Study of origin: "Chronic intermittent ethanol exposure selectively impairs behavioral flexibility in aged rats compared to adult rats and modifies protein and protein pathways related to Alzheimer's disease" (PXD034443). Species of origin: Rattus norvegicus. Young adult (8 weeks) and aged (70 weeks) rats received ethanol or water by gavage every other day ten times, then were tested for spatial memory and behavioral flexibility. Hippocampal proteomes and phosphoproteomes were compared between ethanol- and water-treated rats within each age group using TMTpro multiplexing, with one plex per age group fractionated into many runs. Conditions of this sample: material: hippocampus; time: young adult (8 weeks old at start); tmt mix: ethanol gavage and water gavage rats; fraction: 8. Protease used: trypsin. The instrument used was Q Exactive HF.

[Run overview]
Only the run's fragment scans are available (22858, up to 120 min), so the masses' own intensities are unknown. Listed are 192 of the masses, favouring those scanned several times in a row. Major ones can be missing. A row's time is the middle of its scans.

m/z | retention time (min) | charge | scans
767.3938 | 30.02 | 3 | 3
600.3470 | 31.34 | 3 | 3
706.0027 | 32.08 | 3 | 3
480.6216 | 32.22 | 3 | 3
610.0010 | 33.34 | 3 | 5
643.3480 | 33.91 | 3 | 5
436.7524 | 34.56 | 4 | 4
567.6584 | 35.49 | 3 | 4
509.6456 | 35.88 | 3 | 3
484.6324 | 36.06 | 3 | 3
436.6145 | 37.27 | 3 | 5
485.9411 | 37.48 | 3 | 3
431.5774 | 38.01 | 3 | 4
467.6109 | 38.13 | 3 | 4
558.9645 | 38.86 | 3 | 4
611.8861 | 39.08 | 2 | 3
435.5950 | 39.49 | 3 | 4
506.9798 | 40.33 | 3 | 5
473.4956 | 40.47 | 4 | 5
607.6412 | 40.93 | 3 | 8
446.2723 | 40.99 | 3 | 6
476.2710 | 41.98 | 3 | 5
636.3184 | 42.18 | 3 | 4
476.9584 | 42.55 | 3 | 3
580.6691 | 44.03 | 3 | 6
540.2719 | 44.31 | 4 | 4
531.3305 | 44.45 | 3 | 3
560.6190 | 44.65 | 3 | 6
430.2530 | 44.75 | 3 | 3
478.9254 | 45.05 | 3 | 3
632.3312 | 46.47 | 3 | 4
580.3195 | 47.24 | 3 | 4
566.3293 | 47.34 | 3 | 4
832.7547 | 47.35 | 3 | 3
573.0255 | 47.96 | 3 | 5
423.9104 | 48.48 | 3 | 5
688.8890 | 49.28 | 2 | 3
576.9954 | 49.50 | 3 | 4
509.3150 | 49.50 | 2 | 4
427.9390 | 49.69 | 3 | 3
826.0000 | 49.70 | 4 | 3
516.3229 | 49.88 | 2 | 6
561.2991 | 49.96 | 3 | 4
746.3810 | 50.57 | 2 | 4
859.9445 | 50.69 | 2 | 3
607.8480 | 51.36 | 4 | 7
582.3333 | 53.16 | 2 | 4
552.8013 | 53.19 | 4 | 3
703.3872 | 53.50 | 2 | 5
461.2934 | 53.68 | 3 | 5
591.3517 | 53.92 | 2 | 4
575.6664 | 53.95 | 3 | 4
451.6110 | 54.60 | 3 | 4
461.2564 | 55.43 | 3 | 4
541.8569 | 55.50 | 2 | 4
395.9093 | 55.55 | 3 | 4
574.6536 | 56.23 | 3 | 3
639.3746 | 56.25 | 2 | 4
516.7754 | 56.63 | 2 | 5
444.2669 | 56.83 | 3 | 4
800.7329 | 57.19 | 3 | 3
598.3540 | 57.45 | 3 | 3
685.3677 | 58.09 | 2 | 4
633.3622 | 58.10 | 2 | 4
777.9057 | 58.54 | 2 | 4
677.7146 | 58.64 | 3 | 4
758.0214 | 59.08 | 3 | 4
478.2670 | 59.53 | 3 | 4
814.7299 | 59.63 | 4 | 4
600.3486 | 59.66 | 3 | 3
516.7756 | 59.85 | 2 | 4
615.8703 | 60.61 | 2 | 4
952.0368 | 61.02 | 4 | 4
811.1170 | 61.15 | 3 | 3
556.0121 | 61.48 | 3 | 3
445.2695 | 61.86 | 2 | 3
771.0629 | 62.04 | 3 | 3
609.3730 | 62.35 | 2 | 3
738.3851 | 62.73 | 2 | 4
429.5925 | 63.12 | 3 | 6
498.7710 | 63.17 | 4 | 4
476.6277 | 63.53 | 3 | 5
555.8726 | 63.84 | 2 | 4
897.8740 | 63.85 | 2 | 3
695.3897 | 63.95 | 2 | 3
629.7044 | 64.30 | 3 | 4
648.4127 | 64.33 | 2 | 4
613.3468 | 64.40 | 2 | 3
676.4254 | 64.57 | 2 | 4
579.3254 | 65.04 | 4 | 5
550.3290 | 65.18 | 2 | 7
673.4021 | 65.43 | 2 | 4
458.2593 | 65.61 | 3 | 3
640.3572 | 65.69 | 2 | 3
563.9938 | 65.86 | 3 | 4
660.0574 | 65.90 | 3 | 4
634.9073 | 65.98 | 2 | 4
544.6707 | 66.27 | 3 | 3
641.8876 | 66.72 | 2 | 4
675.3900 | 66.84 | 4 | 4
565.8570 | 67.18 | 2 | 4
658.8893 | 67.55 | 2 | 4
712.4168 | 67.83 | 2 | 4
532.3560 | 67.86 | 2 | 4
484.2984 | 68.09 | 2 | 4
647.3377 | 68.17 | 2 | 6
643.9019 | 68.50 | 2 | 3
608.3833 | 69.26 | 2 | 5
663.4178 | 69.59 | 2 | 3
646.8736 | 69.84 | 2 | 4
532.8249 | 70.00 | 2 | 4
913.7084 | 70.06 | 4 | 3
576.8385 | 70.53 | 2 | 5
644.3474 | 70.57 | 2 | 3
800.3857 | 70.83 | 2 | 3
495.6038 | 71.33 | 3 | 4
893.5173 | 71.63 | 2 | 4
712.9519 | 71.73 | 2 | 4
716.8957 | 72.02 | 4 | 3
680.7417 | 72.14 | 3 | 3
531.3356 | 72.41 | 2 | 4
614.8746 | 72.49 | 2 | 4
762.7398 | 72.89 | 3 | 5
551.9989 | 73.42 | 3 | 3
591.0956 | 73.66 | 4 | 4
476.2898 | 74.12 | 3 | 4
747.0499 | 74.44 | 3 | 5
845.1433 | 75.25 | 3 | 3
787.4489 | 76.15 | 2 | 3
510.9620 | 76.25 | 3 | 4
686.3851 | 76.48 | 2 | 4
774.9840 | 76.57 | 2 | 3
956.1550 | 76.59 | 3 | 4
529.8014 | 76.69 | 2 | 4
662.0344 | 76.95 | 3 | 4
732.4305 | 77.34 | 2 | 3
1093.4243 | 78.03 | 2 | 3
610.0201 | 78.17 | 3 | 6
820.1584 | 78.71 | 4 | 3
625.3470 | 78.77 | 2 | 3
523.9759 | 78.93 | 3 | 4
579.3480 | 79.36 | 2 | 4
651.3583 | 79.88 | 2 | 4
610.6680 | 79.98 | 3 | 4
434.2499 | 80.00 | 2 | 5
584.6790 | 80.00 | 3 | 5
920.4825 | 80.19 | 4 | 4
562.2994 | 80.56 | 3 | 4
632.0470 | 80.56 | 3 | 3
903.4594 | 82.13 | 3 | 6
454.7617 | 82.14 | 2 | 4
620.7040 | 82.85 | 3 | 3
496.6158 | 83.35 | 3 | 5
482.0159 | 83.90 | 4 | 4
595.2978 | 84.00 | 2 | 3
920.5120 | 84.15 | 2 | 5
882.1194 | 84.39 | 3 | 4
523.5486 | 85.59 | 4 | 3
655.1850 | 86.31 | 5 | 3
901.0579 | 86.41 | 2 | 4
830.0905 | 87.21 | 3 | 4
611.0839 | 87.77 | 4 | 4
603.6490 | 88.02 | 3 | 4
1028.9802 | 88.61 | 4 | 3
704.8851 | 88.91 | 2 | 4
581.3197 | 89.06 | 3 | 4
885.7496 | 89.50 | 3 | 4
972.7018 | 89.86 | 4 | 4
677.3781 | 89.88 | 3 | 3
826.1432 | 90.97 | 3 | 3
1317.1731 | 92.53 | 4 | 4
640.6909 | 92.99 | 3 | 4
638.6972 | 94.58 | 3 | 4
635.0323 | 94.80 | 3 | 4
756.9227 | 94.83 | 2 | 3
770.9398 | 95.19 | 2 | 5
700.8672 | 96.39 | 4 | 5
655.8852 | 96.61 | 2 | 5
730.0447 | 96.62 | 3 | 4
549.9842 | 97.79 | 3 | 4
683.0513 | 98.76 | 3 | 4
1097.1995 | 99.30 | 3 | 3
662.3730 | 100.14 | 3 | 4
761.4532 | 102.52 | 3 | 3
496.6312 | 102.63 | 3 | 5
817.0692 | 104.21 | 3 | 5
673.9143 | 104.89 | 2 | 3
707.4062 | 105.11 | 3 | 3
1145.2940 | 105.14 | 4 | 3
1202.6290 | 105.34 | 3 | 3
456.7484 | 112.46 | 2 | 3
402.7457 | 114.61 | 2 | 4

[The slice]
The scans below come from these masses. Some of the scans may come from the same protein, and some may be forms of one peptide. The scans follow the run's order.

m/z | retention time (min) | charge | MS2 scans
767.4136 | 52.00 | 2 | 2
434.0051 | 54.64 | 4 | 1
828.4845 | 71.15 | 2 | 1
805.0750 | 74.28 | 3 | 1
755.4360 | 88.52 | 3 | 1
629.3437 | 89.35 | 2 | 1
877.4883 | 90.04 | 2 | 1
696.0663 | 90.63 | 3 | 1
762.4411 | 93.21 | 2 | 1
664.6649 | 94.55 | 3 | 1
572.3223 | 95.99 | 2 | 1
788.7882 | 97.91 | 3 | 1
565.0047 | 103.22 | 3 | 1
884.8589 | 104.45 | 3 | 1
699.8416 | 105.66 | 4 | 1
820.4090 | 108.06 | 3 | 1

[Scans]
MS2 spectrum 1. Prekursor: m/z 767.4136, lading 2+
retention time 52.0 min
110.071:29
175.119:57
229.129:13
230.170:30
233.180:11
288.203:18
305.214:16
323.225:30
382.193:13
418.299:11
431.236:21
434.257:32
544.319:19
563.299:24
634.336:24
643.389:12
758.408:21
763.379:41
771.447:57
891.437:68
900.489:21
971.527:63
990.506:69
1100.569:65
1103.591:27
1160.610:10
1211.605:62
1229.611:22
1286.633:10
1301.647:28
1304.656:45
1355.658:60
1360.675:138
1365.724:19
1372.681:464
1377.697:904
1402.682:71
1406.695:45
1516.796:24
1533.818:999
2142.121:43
Peak labels:
175.119: y1+
431.236: y4+
544.319: y5+
643.389: y6+
771.447: y7+
900.489: y8+
971.527: y9+
1100.569: y10+
434.257: b1+
563.299: b2+
634.336: b3+
763.379: b4+
891.437: b5+
990.506: b6+
1103.591: b7+
1160.610: b8+
229.129: y2-NH3+
758.408: precursor-H2O++
1533.818: precursor+
305.214: tag ion
Candidate: [+304.2071]-EEAEQVIGQAR [99%]

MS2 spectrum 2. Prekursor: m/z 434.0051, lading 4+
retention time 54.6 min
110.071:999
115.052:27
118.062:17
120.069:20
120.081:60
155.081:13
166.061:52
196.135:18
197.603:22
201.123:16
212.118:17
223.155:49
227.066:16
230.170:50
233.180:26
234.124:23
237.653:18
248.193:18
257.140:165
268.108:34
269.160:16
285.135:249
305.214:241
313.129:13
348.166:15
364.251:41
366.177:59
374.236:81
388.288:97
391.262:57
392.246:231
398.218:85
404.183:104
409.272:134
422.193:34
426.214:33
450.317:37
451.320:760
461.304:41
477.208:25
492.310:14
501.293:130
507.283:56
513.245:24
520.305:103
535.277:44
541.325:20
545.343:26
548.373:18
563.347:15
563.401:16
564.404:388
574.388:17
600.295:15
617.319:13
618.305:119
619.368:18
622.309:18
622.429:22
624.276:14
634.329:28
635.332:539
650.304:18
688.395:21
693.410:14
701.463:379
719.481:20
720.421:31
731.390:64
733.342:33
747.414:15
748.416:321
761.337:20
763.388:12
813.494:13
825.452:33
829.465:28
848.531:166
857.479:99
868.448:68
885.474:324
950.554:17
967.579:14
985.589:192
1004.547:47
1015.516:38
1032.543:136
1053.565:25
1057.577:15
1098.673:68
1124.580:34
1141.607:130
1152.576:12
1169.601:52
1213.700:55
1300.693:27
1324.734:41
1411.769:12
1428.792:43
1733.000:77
Peak labels:
451.320: y1+
564.404: y2+
701.463: y3+
848.531: y4+
985.589: y5+
1098.673: y6+
1213.700: y7+
392.246: b1+
520.305: b2+
635.332: b3+
748.416: b4+
885.474: b5+
1032.543: b6+
1169.601: b7+
541.325: y6-NH3++
1324.734: y8-NH3+
617.319: b3-H2O+
618.305: b3-NH3+
731.390: b4-NH3+
868.448: b5-NH3+
1015.516: b6-NH3+
1152.576: b7-NH3+
364.251: a1+
492.310: a2+
720.421: a4+
857.479: a5+
1004.547: a6+
1141.607: a7+
1733.000: precursor+
257.140: internal-HF-CO
285.135: internal-HF
366.177: internal-DLH
398.218: internal-LHF
422.193: internal-HFH
513.245: internal-DLHF
535.277: internal-LHFH
110.071: Imm-H
120.081: Imm-F
305.214: tag ion
Candidate: [+304.2071]-SQDLHFHLK[+304.2071] [99%]

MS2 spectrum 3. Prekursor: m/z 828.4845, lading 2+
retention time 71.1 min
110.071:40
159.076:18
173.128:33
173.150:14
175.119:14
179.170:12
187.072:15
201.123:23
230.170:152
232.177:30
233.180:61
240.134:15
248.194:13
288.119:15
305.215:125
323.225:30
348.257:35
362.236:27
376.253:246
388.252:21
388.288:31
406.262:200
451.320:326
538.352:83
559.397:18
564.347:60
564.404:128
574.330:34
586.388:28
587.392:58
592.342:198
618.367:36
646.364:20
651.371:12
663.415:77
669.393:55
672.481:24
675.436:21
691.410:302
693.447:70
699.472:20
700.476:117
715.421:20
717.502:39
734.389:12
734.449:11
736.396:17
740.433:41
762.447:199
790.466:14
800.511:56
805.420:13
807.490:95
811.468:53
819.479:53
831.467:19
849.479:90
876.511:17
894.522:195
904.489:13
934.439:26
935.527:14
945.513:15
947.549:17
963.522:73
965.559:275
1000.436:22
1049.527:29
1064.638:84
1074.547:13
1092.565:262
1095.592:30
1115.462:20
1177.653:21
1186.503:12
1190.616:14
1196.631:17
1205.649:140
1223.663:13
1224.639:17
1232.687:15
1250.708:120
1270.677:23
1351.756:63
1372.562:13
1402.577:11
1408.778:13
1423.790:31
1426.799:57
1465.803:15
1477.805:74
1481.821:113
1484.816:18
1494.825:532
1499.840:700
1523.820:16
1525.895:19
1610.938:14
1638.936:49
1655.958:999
Peak labels:
451.320: y1+
564.404: y2+
693.447: y3+
807.490: y4+
894.522: y5+
965.559: y6+
1250.708: y8+
406.262: b1+
592.342: b2+
691.410: b3+
762.447: b4+
849.479: b5+
963.522: b6+
1092.565: b7+
1205.649: b8+
675.436: y3-H2O+
790.466: y4-NH3+
876.511: y5-H2O+
947.549: y6-H2O+
1232.687: y8-H2O+
574.330: b2-H2O+
831.467: b5-H2O+
945.513: b6-H2O+
1074.547: b7-H2O+
564.347: a2+
663.415: a3+
734.449: a4+
935.527: a6+
1177.653: a8+
819.479: precursor-H2O++
1655.958: precursor+
305.215: tag ion
Candidate: [+304.2071]-TWVASNEIK[+304.2071] [99%]

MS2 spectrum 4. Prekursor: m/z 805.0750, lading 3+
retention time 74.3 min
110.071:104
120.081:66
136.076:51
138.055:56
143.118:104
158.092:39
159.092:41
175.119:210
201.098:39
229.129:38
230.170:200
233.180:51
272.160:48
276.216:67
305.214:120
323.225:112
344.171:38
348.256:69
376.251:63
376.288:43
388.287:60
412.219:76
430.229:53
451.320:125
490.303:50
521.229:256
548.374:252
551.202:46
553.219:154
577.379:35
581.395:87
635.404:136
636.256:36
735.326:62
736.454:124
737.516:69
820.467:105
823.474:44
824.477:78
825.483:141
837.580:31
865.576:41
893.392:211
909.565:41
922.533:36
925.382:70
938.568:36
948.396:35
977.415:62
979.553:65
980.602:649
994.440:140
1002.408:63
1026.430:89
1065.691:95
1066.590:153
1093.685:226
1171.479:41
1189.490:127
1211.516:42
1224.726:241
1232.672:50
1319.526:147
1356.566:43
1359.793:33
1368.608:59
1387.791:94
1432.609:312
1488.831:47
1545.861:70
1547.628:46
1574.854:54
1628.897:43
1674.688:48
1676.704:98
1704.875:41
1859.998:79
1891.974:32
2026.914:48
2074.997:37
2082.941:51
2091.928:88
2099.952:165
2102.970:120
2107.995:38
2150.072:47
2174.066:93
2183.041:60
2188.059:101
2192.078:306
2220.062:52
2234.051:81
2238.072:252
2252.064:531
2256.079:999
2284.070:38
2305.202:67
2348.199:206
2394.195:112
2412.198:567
Peak labels: no ion series assigned
Candidate: unidentified

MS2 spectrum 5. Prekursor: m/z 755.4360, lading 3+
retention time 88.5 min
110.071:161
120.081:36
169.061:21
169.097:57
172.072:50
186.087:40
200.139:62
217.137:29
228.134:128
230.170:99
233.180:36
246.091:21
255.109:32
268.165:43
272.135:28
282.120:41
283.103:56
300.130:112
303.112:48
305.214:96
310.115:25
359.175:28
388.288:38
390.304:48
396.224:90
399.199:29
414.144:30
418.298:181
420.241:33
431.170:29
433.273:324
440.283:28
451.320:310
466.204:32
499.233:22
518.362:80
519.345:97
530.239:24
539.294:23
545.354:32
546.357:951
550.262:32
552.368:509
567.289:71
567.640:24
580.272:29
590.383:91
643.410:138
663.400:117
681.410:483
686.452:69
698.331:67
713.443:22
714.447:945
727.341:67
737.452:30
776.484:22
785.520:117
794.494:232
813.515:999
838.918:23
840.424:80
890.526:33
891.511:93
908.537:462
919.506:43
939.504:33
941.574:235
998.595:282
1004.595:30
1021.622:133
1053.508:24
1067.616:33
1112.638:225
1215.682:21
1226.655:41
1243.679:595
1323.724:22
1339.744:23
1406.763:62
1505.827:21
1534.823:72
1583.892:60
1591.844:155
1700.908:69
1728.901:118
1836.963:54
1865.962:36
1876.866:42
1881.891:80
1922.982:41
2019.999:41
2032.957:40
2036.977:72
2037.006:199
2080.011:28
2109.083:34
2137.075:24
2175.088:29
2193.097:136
Peak labels:
451.320: y1+
552.368: y2+
681.410: y3+
794.494: y4+
908.537: y5+
1021.622: y6+
1323.724: y9+
433.273: b1+
546.357: b2+
643.410: b3+
714.447: b4+
813.515: b5+
941.574: b6+
998.595: b7+
1112.638: b8+
1243.679: b9+
1583.892: b12+
663.400: y3-H2O+
776.484: y4-H2O+
890.526: y5-H2O+
891.511: y5-NH3+
1004.595: y6-NH3+
1226.655: b9-NH3+
1339.744: b10-NH3+
518.362: a2+
686.452: a4+
785.520: a5+
1215.682: a9+
169.097: internal-PA
172.072: internal-GN
186.087: internal-QG
200.139: internal-VQ-CO
228.134: internal-VQ
246.091: internal-NM
268.165: internal-PAV
300.130: internal-QGN
303.112: internal-GNM
359.175: internal-NMI
396.224: internal-PAVQ
399.199: internal-VQGN
431.170: internal-QGNM
567.289: internal-PAVQGN
305.214: tag ion
Candidate: [+304.2071]-QIPAVQGNMINLETK[+304.2071] [99%]

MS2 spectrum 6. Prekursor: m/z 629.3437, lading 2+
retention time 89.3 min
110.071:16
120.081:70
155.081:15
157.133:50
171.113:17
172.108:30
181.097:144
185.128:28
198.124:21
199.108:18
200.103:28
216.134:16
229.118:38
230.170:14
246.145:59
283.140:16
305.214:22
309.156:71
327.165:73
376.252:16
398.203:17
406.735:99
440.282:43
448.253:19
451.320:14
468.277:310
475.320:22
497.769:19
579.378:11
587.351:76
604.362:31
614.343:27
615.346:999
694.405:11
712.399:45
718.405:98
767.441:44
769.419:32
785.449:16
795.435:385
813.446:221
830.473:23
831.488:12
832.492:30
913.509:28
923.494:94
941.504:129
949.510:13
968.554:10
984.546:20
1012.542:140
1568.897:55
Peak labels:
246.145: y2+
468.277: b1+
615.346: b2+
712.399: b3+
813.446: b4+
941.504: b5+
1012.542: b6+
229.118: y2-NH3+
795.435: b4-H2O+
923.494: b5-H2O+
440.282: a1+
587.351: a2+
785.449: a4+
913.509: a5+
984.546: a6+
157.133: internal-AL-CO
171.113: internal-PT-CO
172.108: internal-QA-CO
181.097: internal-PT-H2O
185.128: internal-AL
199.108: internal-PT
200.103: internal-QA
309.156: internal-PTQ-H2O
327.165: internal-PTQ
398.203: internal-PTQA
120.081: Imm-F
305.214: tag ion
Candidate: [+304.2071]-YFPTQALN [98%]

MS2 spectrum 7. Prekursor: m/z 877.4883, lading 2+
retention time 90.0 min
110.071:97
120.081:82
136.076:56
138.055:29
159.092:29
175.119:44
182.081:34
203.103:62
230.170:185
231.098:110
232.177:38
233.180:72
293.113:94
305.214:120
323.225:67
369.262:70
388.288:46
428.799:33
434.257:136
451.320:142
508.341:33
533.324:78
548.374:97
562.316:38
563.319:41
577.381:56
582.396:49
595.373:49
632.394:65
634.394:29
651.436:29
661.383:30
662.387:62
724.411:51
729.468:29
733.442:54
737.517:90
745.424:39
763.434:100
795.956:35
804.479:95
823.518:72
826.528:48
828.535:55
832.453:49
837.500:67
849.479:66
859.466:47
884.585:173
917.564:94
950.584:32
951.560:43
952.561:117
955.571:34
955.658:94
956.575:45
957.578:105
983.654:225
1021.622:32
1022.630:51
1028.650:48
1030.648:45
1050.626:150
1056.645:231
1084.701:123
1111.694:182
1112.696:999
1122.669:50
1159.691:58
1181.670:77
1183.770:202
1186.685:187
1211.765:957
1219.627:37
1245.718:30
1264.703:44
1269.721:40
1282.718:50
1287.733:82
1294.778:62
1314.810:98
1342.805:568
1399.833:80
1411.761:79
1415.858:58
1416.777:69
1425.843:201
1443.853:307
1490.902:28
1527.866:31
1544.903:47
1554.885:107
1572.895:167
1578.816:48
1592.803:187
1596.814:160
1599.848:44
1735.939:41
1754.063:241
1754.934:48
Peak labels:
182.081: y1+
737.517: b1+
884.585: b2+
983.654: b3+
1112.696: b4+
1211.765: b5+
1342.805: b6+
1443.853: b7+
1572.895: b8+
293.113: y2-H2O+
1425.843: b7-H2O+
1554.885: b8-H2O+
955.658: a3+
1084.701: a4+
1183.770: a5+
1314.810: a6+
1415.858: a7+
1544.903: a8+
120.081: Imm-F
136.076: Imm-Y
305.214: tag ion
Candidate: [+304.2071]-K[+304.2071]FVEVMTEY [99%]

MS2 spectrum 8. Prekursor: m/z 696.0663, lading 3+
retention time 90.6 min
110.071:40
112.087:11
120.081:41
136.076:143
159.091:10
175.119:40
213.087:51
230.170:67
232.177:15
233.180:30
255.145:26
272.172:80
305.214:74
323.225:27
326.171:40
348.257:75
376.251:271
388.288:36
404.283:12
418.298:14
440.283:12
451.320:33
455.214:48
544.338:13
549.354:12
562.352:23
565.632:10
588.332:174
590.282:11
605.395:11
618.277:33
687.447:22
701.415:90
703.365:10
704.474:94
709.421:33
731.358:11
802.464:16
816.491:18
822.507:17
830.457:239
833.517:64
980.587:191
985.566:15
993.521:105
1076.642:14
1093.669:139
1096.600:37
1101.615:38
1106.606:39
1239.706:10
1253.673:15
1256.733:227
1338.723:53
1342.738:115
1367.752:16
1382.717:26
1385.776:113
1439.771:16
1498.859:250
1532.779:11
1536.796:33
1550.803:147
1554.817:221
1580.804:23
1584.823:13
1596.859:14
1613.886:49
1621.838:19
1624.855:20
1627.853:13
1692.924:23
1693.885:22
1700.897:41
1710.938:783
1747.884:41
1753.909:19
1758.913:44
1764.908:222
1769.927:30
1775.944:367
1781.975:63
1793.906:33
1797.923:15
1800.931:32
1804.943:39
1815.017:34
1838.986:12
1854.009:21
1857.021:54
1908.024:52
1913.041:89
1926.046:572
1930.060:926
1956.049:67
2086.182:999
Peak labels:
175.119: y1+
272.172: y2+
704.474: y3+
833.517: y4+
980.587: y5+
1093.669: y6+
1256.733: y7+
1385.776: y8+
1498.859: y9+
1613.886: y10+
1710.938: y11+
376.251: b1+
588.332: b3+
701.415: b4+
830.457: b5+
993.521: b6+
1106.606: b7+
1253.673: b8+
1382.717: b9+
1815.017: b10+
255.145: y2-NH3+
687.447: y3-NH3+
816.491: y4-NH3+
1076.642: y6-NH3+
1239.706: y7-NH3+
1596.859: y10-NH3+
1692.924: y11-H2O+
348.257: a1+
802.464: a5+
2086.182: precursor+
326.171: internal-PDL
455.214: internal-PDLE
618.277: internal-PDLEY
709.421: internal-FEK[+304.2071]
731.358: internal-PDLEYL
822.507: internal-LFEK[+304.2071]
112.087: Imm-R-NH3
120.081: Imm-F
136.076: Imm-Y
305.214: tag ion
Candidate: [+304.2071]-APDLEYLFEK[+304.2071]PR [99%]

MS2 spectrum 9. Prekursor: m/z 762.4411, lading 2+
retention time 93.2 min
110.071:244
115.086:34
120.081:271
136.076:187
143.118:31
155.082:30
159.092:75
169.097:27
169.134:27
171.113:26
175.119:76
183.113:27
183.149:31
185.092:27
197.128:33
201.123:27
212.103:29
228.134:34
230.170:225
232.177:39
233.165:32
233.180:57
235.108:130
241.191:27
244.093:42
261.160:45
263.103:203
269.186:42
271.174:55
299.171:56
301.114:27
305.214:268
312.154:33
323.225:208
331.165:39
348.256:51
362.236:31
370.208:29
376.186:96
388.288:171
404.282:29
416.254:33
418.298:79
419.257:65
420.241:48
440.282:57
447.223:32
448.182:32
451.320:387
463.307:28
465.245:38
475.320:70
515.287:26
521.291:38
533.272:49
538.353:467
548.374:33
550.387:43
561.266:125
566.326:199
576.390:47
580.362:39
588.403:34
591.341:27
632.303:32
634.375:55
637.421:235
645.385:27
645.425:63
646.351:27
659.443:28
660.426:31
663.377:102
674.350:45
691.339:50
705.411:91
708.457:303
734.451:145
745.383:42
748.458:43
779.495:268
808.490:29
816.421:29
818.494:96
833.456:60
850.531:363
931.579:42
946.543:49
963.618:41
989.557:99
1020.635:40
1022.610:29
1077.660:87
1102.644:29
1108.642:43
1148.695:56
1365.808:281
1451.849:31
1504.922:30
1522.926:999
Peak labels:
451.320: y1+
538.353: y2+
637.421: y3+
708.457: y4+
779.495: y5+
850.531: y6+
963.618: y7+
1020.635: y8+
1077.660: y9+
1148.695: y10+
263.103: b2+
376.186: b3+
447.223: b4+
561.266: b6+
674.350: b7+
745.383: b8+
816.421: b9+
235.108: a2+
533.272: a6+
228.134: internal-GGI
299.171: internal-LAGG
120.081: Imm-F
305.214: tag ion
Candidate: DFLAGGIAAAVSK[+304.2071] [99%]

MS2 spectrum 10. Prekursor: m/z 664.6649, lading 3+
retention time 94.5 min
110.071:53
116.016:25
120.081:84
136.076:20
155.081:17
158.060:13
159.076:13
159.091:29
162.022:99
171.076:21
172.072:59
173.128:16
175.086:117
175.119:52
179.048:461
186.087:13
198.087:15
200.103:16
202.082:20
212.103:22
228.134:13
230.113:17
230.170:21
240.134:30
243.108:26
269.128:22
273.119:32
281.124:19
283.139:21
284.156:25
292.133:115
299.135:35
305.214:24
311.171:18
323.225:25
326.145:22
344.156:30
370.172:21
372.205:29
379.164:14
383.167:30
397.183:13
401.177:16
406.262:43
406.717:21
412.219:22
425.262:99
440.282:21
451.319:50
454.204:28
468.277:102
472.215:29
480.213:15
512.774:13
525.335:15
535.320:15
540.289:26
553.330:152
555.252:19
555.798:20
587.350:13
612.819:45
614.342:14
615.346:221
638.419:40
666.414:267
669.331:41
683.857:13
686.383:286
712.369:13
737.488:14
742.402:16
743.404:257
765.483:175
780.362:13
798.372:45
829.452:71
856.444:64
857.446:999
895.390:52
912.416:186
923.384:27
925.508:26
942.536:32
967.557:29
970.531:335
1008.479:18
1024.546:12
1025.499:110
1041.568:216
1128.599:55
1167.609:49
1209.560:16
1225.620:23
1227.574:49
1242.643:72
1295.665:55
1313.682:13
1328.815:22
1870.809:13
Peak labels:
179.048: y1+
292.133: y2+
379.164: y3+
480.213: y4+
468.277: b1+
615.346: b2+
686.383: b3+
743.404: b4+
857.446: b5+
970.531: b6+
1041.568: b7+
1128.599: b8+
1242.643: b10+
1313.682: b11+
1024.546: b7-NH3+
1167.609: b9-H2O+
1225.620: b10-NH3+
1295.665: b11-H2O+
440.282: a1+
587.350: a2+
829.452: a5+
942.536: a6+
159.076: internal-AS
172.072: internal-GN
186.087: internal-GGA
200.103: internal-GAA
202.082: internal-SGG
212.103: internal-GAT-H2O
228.134: internal-NL
230.113: internal-GAT
243.108: internal-AGN
273.119: internal-ASGG
120.081: Imm-F
136.076: Imm-Y
305.214: tag ion
Candidate: [+304.2071]-YFAGNLASGGAAGATSLC[+57.0215] [99%]

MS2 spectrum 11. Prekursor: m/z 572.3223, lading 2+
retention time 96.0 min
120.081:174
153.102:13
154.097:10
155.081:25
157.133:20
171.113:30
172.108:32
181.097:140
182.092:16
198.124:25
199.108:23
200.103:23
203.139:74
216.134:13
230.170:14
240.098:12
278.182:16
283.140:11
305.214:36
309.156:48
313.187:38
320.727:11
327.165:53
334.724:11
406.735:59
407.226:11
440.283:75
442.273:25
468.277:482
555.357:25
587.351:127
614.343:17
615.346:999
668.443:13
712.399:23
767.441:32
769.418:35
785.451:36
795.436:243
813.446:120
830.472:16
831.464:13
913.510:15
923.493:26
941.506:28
Compared with scan 6, the neutral mass is about 114.04 Da lighter. Shared peaks include scan 6's b1+, b2+, b3+, b4+ and b5+.
Peak labels:
203.139: y2+
468.277: b1+
615.346: b2+
712.399: b3+
813.446: b4+
941.506: b5+
313.187: y3-H2O+
795.436: b4-H2O+
923.493: b5-H2O+
440.283: a1+
587.351: a2+
785.451: a4+
913.510: a5+
171.113: internal-PT-CO
172.108: internal-QA-CO
181.097: internal-PT-H2O
199.108: internal-PT
200.103: internal-QA
309.156: internal-PTQ-H2O
327.165: internal-PTQ
120.081: Imm-F
305.214: tag ion
Candidate: [+304.2071]-YFPTQAL [95%]

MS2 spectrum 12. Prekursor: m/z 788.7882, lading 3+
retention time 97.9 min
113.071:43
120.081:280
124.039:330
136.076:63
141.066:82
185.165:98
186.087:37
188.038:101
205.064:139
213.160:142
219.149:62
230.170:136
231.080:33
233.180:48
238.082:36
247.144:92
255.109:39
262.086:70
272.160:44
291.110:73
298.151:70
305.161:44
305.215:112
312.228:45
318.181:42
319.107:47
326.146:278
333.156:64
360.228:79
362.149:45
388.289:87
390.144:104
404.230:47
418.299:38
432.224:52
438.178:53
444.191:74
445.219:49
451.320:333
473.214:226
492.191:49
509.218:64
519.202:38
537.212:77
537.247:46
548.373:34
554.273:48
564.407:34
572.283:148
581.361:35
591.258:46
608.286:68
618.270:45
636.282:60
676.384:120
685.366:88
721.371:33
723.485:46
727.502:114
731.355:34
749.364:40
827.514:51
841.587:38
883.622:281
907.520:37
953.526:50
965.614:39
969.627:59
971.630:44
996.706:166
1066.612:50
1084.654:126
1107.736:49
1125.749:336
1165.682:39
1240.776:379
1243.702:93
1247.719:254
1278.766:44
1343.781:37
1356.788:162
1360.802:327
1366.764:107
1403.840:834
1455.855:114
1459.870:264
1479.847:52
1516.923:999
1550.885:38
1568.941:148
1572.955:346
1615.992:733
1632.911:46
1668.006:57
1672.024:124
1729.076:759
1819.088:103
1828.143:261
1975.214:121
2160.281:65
Peak labels:
451.320: y1+
883.622: y2+
996.706: y3+
1125.749: y4+
1240.776: y5+
1403.840: y6+
1516.923: y7+
1615.992: y8+
1729.076: y9+
1828.143: y10+
1975.214: y11+
2160.281: y14+
205.064: b2+
262.086: b3+
319.107: b4+
390.144: b5+
537.212: b6+
636.282: b7+
749.364: b8+
1107.736: y4-H2O+
141.066: b2-CH4SO+
255.109: b4-CH4SO+
326.146: b5-CH4SO+
473.214: b6-CH4SO+
519.202: b6-H2O+
572.283: b7-CH4SO+
618.270: b7-H2O+
685.366: b8-CH4SO+
731.355: b8-H2O+
291.110: a4+
362.149: a5+
509.218: a6+
608.286: a7+
721.371: a8+
185.165: internal-VL-CO
186.087: internal-GGA
213.160: internal-VL
219.149: internal-FV-CO
247.144: internal-FV
312.228: internal-VLV
318.181: internal-AFV
333.156: internal-GGAF
360.228: internal-FVL
120.081: Imm-F
136.076: Imm-Y
305.215: tag ion
Candidate: GM[+15.9949]GGAFVLVLYDEIK[+304.2071]K[+304.2071] [99%]

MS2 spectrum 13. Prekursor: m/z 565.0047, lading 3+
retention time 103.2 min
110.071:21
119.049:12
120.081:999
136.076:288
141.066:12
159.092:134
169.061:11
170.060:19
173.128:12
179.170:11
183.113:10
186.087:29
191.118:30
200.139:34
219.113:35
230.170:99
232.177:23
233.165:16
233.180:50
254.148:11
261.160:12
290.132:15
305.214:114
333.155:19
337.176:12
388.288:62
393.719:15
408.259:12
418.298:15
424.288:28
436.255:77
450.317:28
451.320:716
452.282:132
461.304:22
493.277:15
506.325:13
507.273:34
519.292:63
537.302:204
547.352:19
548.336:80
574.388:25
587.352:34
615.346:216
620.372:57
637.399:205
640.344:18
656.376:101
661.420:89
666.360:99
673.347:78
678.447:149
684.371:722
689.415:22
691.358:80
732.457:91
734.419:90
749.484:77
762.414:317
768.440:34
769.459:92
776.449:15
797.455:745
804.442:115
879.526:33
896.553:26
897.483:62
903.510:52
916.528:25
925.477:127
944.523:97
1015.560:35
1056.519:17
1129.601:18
Peak labels:
451.320: y1+
678.447: y3+
749.484: y4+
896.553: y5+
436.255: b1+
537.302: b2+
684.371: b3+
797.455: b4+
944.523: b5+
1015.560: b6+
1129.601: b7+
661.420: y3-NH3+
732.457: y4-NH3+
879.526: y5-NH3+
620.372: y8-H2O++
519.292: b2-H2O+
666.360: b3-H2O+
408.259: a1+
656.376: a3+
769.459: a4+
916.528: a5+
186.087: internal-AN
191.118: internal-FA-CO
219.113: internal-FA
233.165: internal-FL-CO
261.160: internal-FL
333.155: internal-FAN
120.081: Imm-F
305.214: tag ion
Candidate: [+304.2071]-MTFLFANLK[+304.2071] [99%]

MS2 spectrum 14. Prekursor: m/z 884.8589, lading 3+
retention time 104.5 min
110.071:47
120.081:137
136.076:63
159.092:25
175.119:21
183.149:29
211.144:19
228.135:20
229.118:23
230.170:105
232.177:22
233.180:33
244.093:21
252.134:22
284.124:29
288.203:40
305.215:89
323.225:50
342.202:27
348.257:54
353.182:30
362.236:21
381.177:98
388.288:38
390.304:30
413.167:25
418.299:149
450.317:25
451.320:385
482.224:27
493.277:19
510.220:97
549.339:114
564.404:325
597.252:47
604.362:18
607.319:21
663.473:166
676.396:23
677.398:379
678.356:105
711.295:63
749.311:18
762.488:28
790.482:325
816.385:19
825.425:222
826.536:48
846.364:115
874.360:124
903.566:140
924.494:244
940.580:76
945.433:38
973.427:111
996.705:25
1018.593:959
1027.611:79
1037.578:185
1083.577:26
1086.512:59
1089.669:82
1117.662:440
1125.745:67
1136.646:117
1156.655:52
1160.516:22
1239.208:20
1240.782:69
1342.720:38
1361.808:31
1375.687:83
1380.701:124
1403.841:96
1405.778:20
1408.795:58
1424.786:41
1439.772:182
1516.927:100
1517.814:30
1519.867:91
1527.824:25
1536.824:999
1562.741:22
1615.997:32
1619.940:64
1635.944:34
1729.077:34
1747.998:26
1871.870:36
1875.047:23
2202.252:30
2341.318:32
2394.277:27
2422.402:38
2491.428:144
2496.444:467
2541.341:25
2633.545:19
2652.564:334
Against scan 12, this peptide measures about 288.21 Da heavier. Recurring here: that scan's y1+, y3+, y4+, y5+, y6+, y7+, y8+ and y9+. Moved by the same mass: that scan's b2+ to 493.277, b4+ to 607.319, b5+ to 678.356, b6+ to 825.425, b7+ to 924.494.
Peak labels:
451.320: y1+
996.705: y3+
1125.745: y4+
1240.782: y5+
1403.841: y6+
1516.927: y7+
1615.997: y8+
1729.077: y9+
362.236: b1+
493.277: b2+
607.319: b4+
678.356: b5+
825.425: b6+
924.494: b7+
1037.578: b8+
1136.646: b9+
1527.824: b12+
2202.252: b15+
2652.564: precursor+
120.081: Imm-F
136.076: Imm-Y
305.215: tag ion
Candidate: [+304.2071]-GMGGAFVLVLYDEIK[+304.2071]K[+304.2071] [98%]
Looks chimeric with: [+304.2071]-IMQLLDVPPGEESGGYVIK[+304.2071], charge 3, m/z 885.16; its peaks: b2+ 549.339, y2+ 564.404, y3+ 663.473, b3+ 677.398, b4+ 790.482, y4+ 826.536, b5+ 903.566, y6+ 940.580, b6+ 1018.593, y7+ 1027.611, b7+ 1117.662, y8+ 1156.655, y10+ 1342.720, y11+ 1439.772, y12+ 1536.824

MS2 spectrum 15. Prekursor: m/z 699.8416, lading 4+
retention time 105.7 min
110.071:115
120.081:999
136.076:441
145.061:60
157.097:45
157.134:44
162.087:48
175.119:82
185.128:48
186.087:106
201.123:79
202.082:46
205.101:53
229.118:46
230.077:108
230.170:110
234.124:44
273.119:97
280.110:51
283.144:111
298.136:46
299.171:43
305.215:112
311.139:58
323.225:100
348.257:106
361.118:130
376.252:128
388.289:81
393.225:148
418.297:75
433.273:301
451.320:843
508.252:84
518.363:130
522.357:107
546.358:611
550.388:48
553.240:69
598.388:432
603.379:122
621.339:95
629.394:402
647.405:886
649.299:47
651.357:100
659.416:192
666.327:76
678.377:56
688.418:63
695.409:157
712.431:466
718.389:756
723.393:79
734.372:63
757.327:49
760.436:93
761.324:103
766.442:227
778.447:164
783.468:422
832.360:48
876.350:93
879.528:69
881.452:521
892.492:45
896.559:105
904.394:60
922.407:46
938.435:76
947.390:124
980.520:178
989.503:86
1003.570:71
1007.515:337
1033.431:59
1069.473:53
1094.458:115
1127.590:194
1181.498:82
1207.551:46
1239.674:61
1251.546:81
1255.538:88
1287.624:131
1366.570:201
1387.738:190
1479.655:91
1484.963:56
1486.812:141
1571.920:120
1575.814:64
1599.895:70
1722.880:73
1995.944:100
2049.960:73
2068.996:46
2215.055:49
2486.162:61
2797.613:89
Peak labels:
175.119: y1+
393.225: y3+
508.252: y4+
621.339: y5+
718.389: y6+
881.452: y7+
980.520: y8+
1127.590: y9+
1287.624: y10+
311.139: b2+
553.240: b5+
666.327: b6+
938.435: b10+
649.299: b6-NH3+
283.144: a2+
186.087: internal-GGA
202.082: internal-SGG
273.119: internal-ASGG
299.171: internal-NLA
120.081: Imm-F
136.076: Imm-Y
Candidate: YFAGNLASGGAAGATSLC[+57.0215]FVYPLDFAR [99%]

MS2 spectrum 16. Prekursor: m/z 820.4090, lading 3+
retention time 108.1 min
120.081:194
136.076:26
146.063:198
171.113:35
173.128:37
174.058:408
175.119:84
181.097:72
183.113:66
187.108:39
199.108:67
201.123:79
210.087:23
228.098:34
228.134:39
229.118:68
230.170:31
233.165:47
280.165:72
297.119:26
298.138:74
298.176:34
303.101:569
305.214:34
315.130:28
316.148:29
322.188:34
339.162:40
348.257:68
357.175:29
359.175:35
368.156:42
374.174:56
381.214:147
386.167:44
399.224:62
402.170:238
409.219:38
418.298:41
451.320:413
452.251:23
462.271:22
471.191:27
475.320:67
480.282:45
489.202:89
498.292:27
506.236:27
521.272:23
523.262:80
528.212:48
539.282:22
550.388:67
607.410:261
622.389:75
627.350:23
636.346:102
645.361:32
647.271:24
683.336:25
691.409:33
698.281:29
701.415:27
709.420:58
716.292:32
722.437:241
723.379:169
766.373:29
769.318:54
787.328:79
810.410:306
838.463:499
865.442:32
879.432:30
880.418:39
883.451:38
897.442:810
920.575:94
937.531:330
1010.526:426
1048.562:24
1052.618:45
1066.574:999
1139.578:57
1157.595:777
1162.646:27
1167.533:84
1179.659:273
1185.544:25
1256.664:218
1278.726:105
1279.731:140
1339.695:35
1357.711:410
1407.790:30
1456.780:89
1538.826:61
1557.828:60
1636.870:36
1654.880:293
Peak labels:
175.119: y1+
322.188: y2+
409.219: y3+
523.262: y4+
636.346: y5+
723.379: y6+
810.410: y7+
897.442: y8+
1010.526: y9+
1157.595: y10+
1256.664: y11+
1357.711: y12+
1456.780: y13+
1557.828: y14+
1654.880: y15+
174.058: b1+
303.101: b2+
402.170: b3+
489.202: b4+
647.271: b6+
506.236: y4-NH3+
879.432: y8-H2O+
880.418: y8-NH3+
1139.578: y10-H2O+
1339.695: y12-H2O+
1636.870: y15-H2O+
471.191: b4-H2O+
528.212: b5-H2O+
716.292: b7-H2O+
787.328: b8-H2O+
1185.544: b12-H2O+
146.063: a1+
374.174: a3+
171.113: internal-PT-CO
173.128: internal-TV-CO
181.097: internal-PT-H2O
183.113: internal-TV-H2O
187.108: internal-VS
199.108: internal-PT
201.123: internal-TV
228.134: internal-LN
229.118: internal-EV
280.165: internal-PTV-H2O
298.138: internal-EVS-H2O
298.176: internal-PTV
316.148: internal-EVS
357.175: internal-TSAP
399.224: internal-PTVT
498.292: internal-PTVTV
645.361: internal-PTVTVF
120.081: Imm-F
Candidate: [+42.0106]-MEVSGTSAPTVTVFISSSLNSFR [99%]
Looks chimeric with: [+304.2071]-LGFSEVELVQMVVDGVK[+304.2071], charge 3, m/z 819.80; its peaks: y1+ 451.320, b2+ 475.320, y2+ 550.388, y3+ 607.410, b3+ 622.389, b4+ 709.420, y4+ 722.437, b5+ 838.463, y6+ 920.575, b6+ 937.531, b7+ 1066.574, b8+ 1179.659, b9+ 1278.726

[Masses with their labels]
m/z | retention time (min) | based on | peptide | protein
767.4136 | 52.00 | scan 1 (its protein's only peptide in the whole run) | [+304.2071]-EEAEQVIGQAR | Dmd (rests on one peptide)
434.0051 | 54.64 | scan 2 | [+304.2071]-SQDLHFHLK[+304.2071] | Slc15a2
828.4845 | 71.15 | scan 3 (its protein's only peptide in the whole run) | [+304.2071]-TWVASNEIK[+304.2071] | Cnot3 (rests on one peptide)
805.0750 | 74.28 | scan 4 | no label | -
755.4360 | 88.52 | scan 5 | [+304.2071]-QIPAVQGNMINLETK[+304.2071] | Slc15a2
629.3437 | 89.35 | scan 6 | [+304.2071]-YFPTQALN | Slc25a4 (or a close relative)
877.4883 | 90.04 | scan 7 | [+304.2071]-K[+304.2071]FVEVMTEY | Stx1b
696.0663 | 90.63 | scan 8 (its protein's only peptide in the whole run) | [+304.2071]-APDLEYLFEK[+304.2071]PR | Sdhaf2 (rests on one peptide)
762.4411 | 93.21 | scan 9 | DFLAGGIAAAVSK[+304.2071] | Slc25a4
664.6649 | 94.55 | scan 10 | [+304.2071]-YFAGNLASGGAAGATSLC[+57.0215] | Slc25a4 (or a close relative)
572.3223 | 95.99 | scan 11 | [+304.2071]-YFPTQAL | Slc25a4 (or a close relative)
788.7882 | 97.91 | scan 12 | GM[+15.9949]GGAFVLVLYDEIK[+304.2071]K[+304.2071] | Slc25a4 (or a close relative)
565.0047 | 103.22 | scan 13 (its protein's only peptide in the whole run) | [+304.2071]-MTFLFANLK[+304.2071] | Tbc1d9b (rests on one peptide)
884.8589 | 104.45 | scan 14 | [+304.2071]-GMGGAFVLVLYDEIK[+304.2071]K[+304.2071] | Slc25a4 (or a close relative)
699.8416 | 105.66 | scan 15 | YFAGNLASGGAAGATSLC[+57.0215]FVYPLDFAR | Slc25a4 (or a close relative)
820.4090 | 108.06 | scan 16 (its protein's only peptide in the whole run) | [+42.0106]-MEVSGTSAPTVTVFISSSLNSFR | Tbcb (rests on one peptide)

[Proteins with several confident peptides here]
- Scans 2 and 5: 2 peptides of Solute carrier family 15 member 2 (Slc15a2, Q63424). These scans cover residues 461-469 and 711-725 of its 729 residues.
- Scans 6, 9, 10, 11, 12, 14 and 15: 6 peptides of ADP/ATP translocase 1 (Slc25a4, Q05962). These scans cover residues 11-23, 81-88, 112-138 and 281-296 of its 298 residues. 5 of the peptides could also come from a close relative.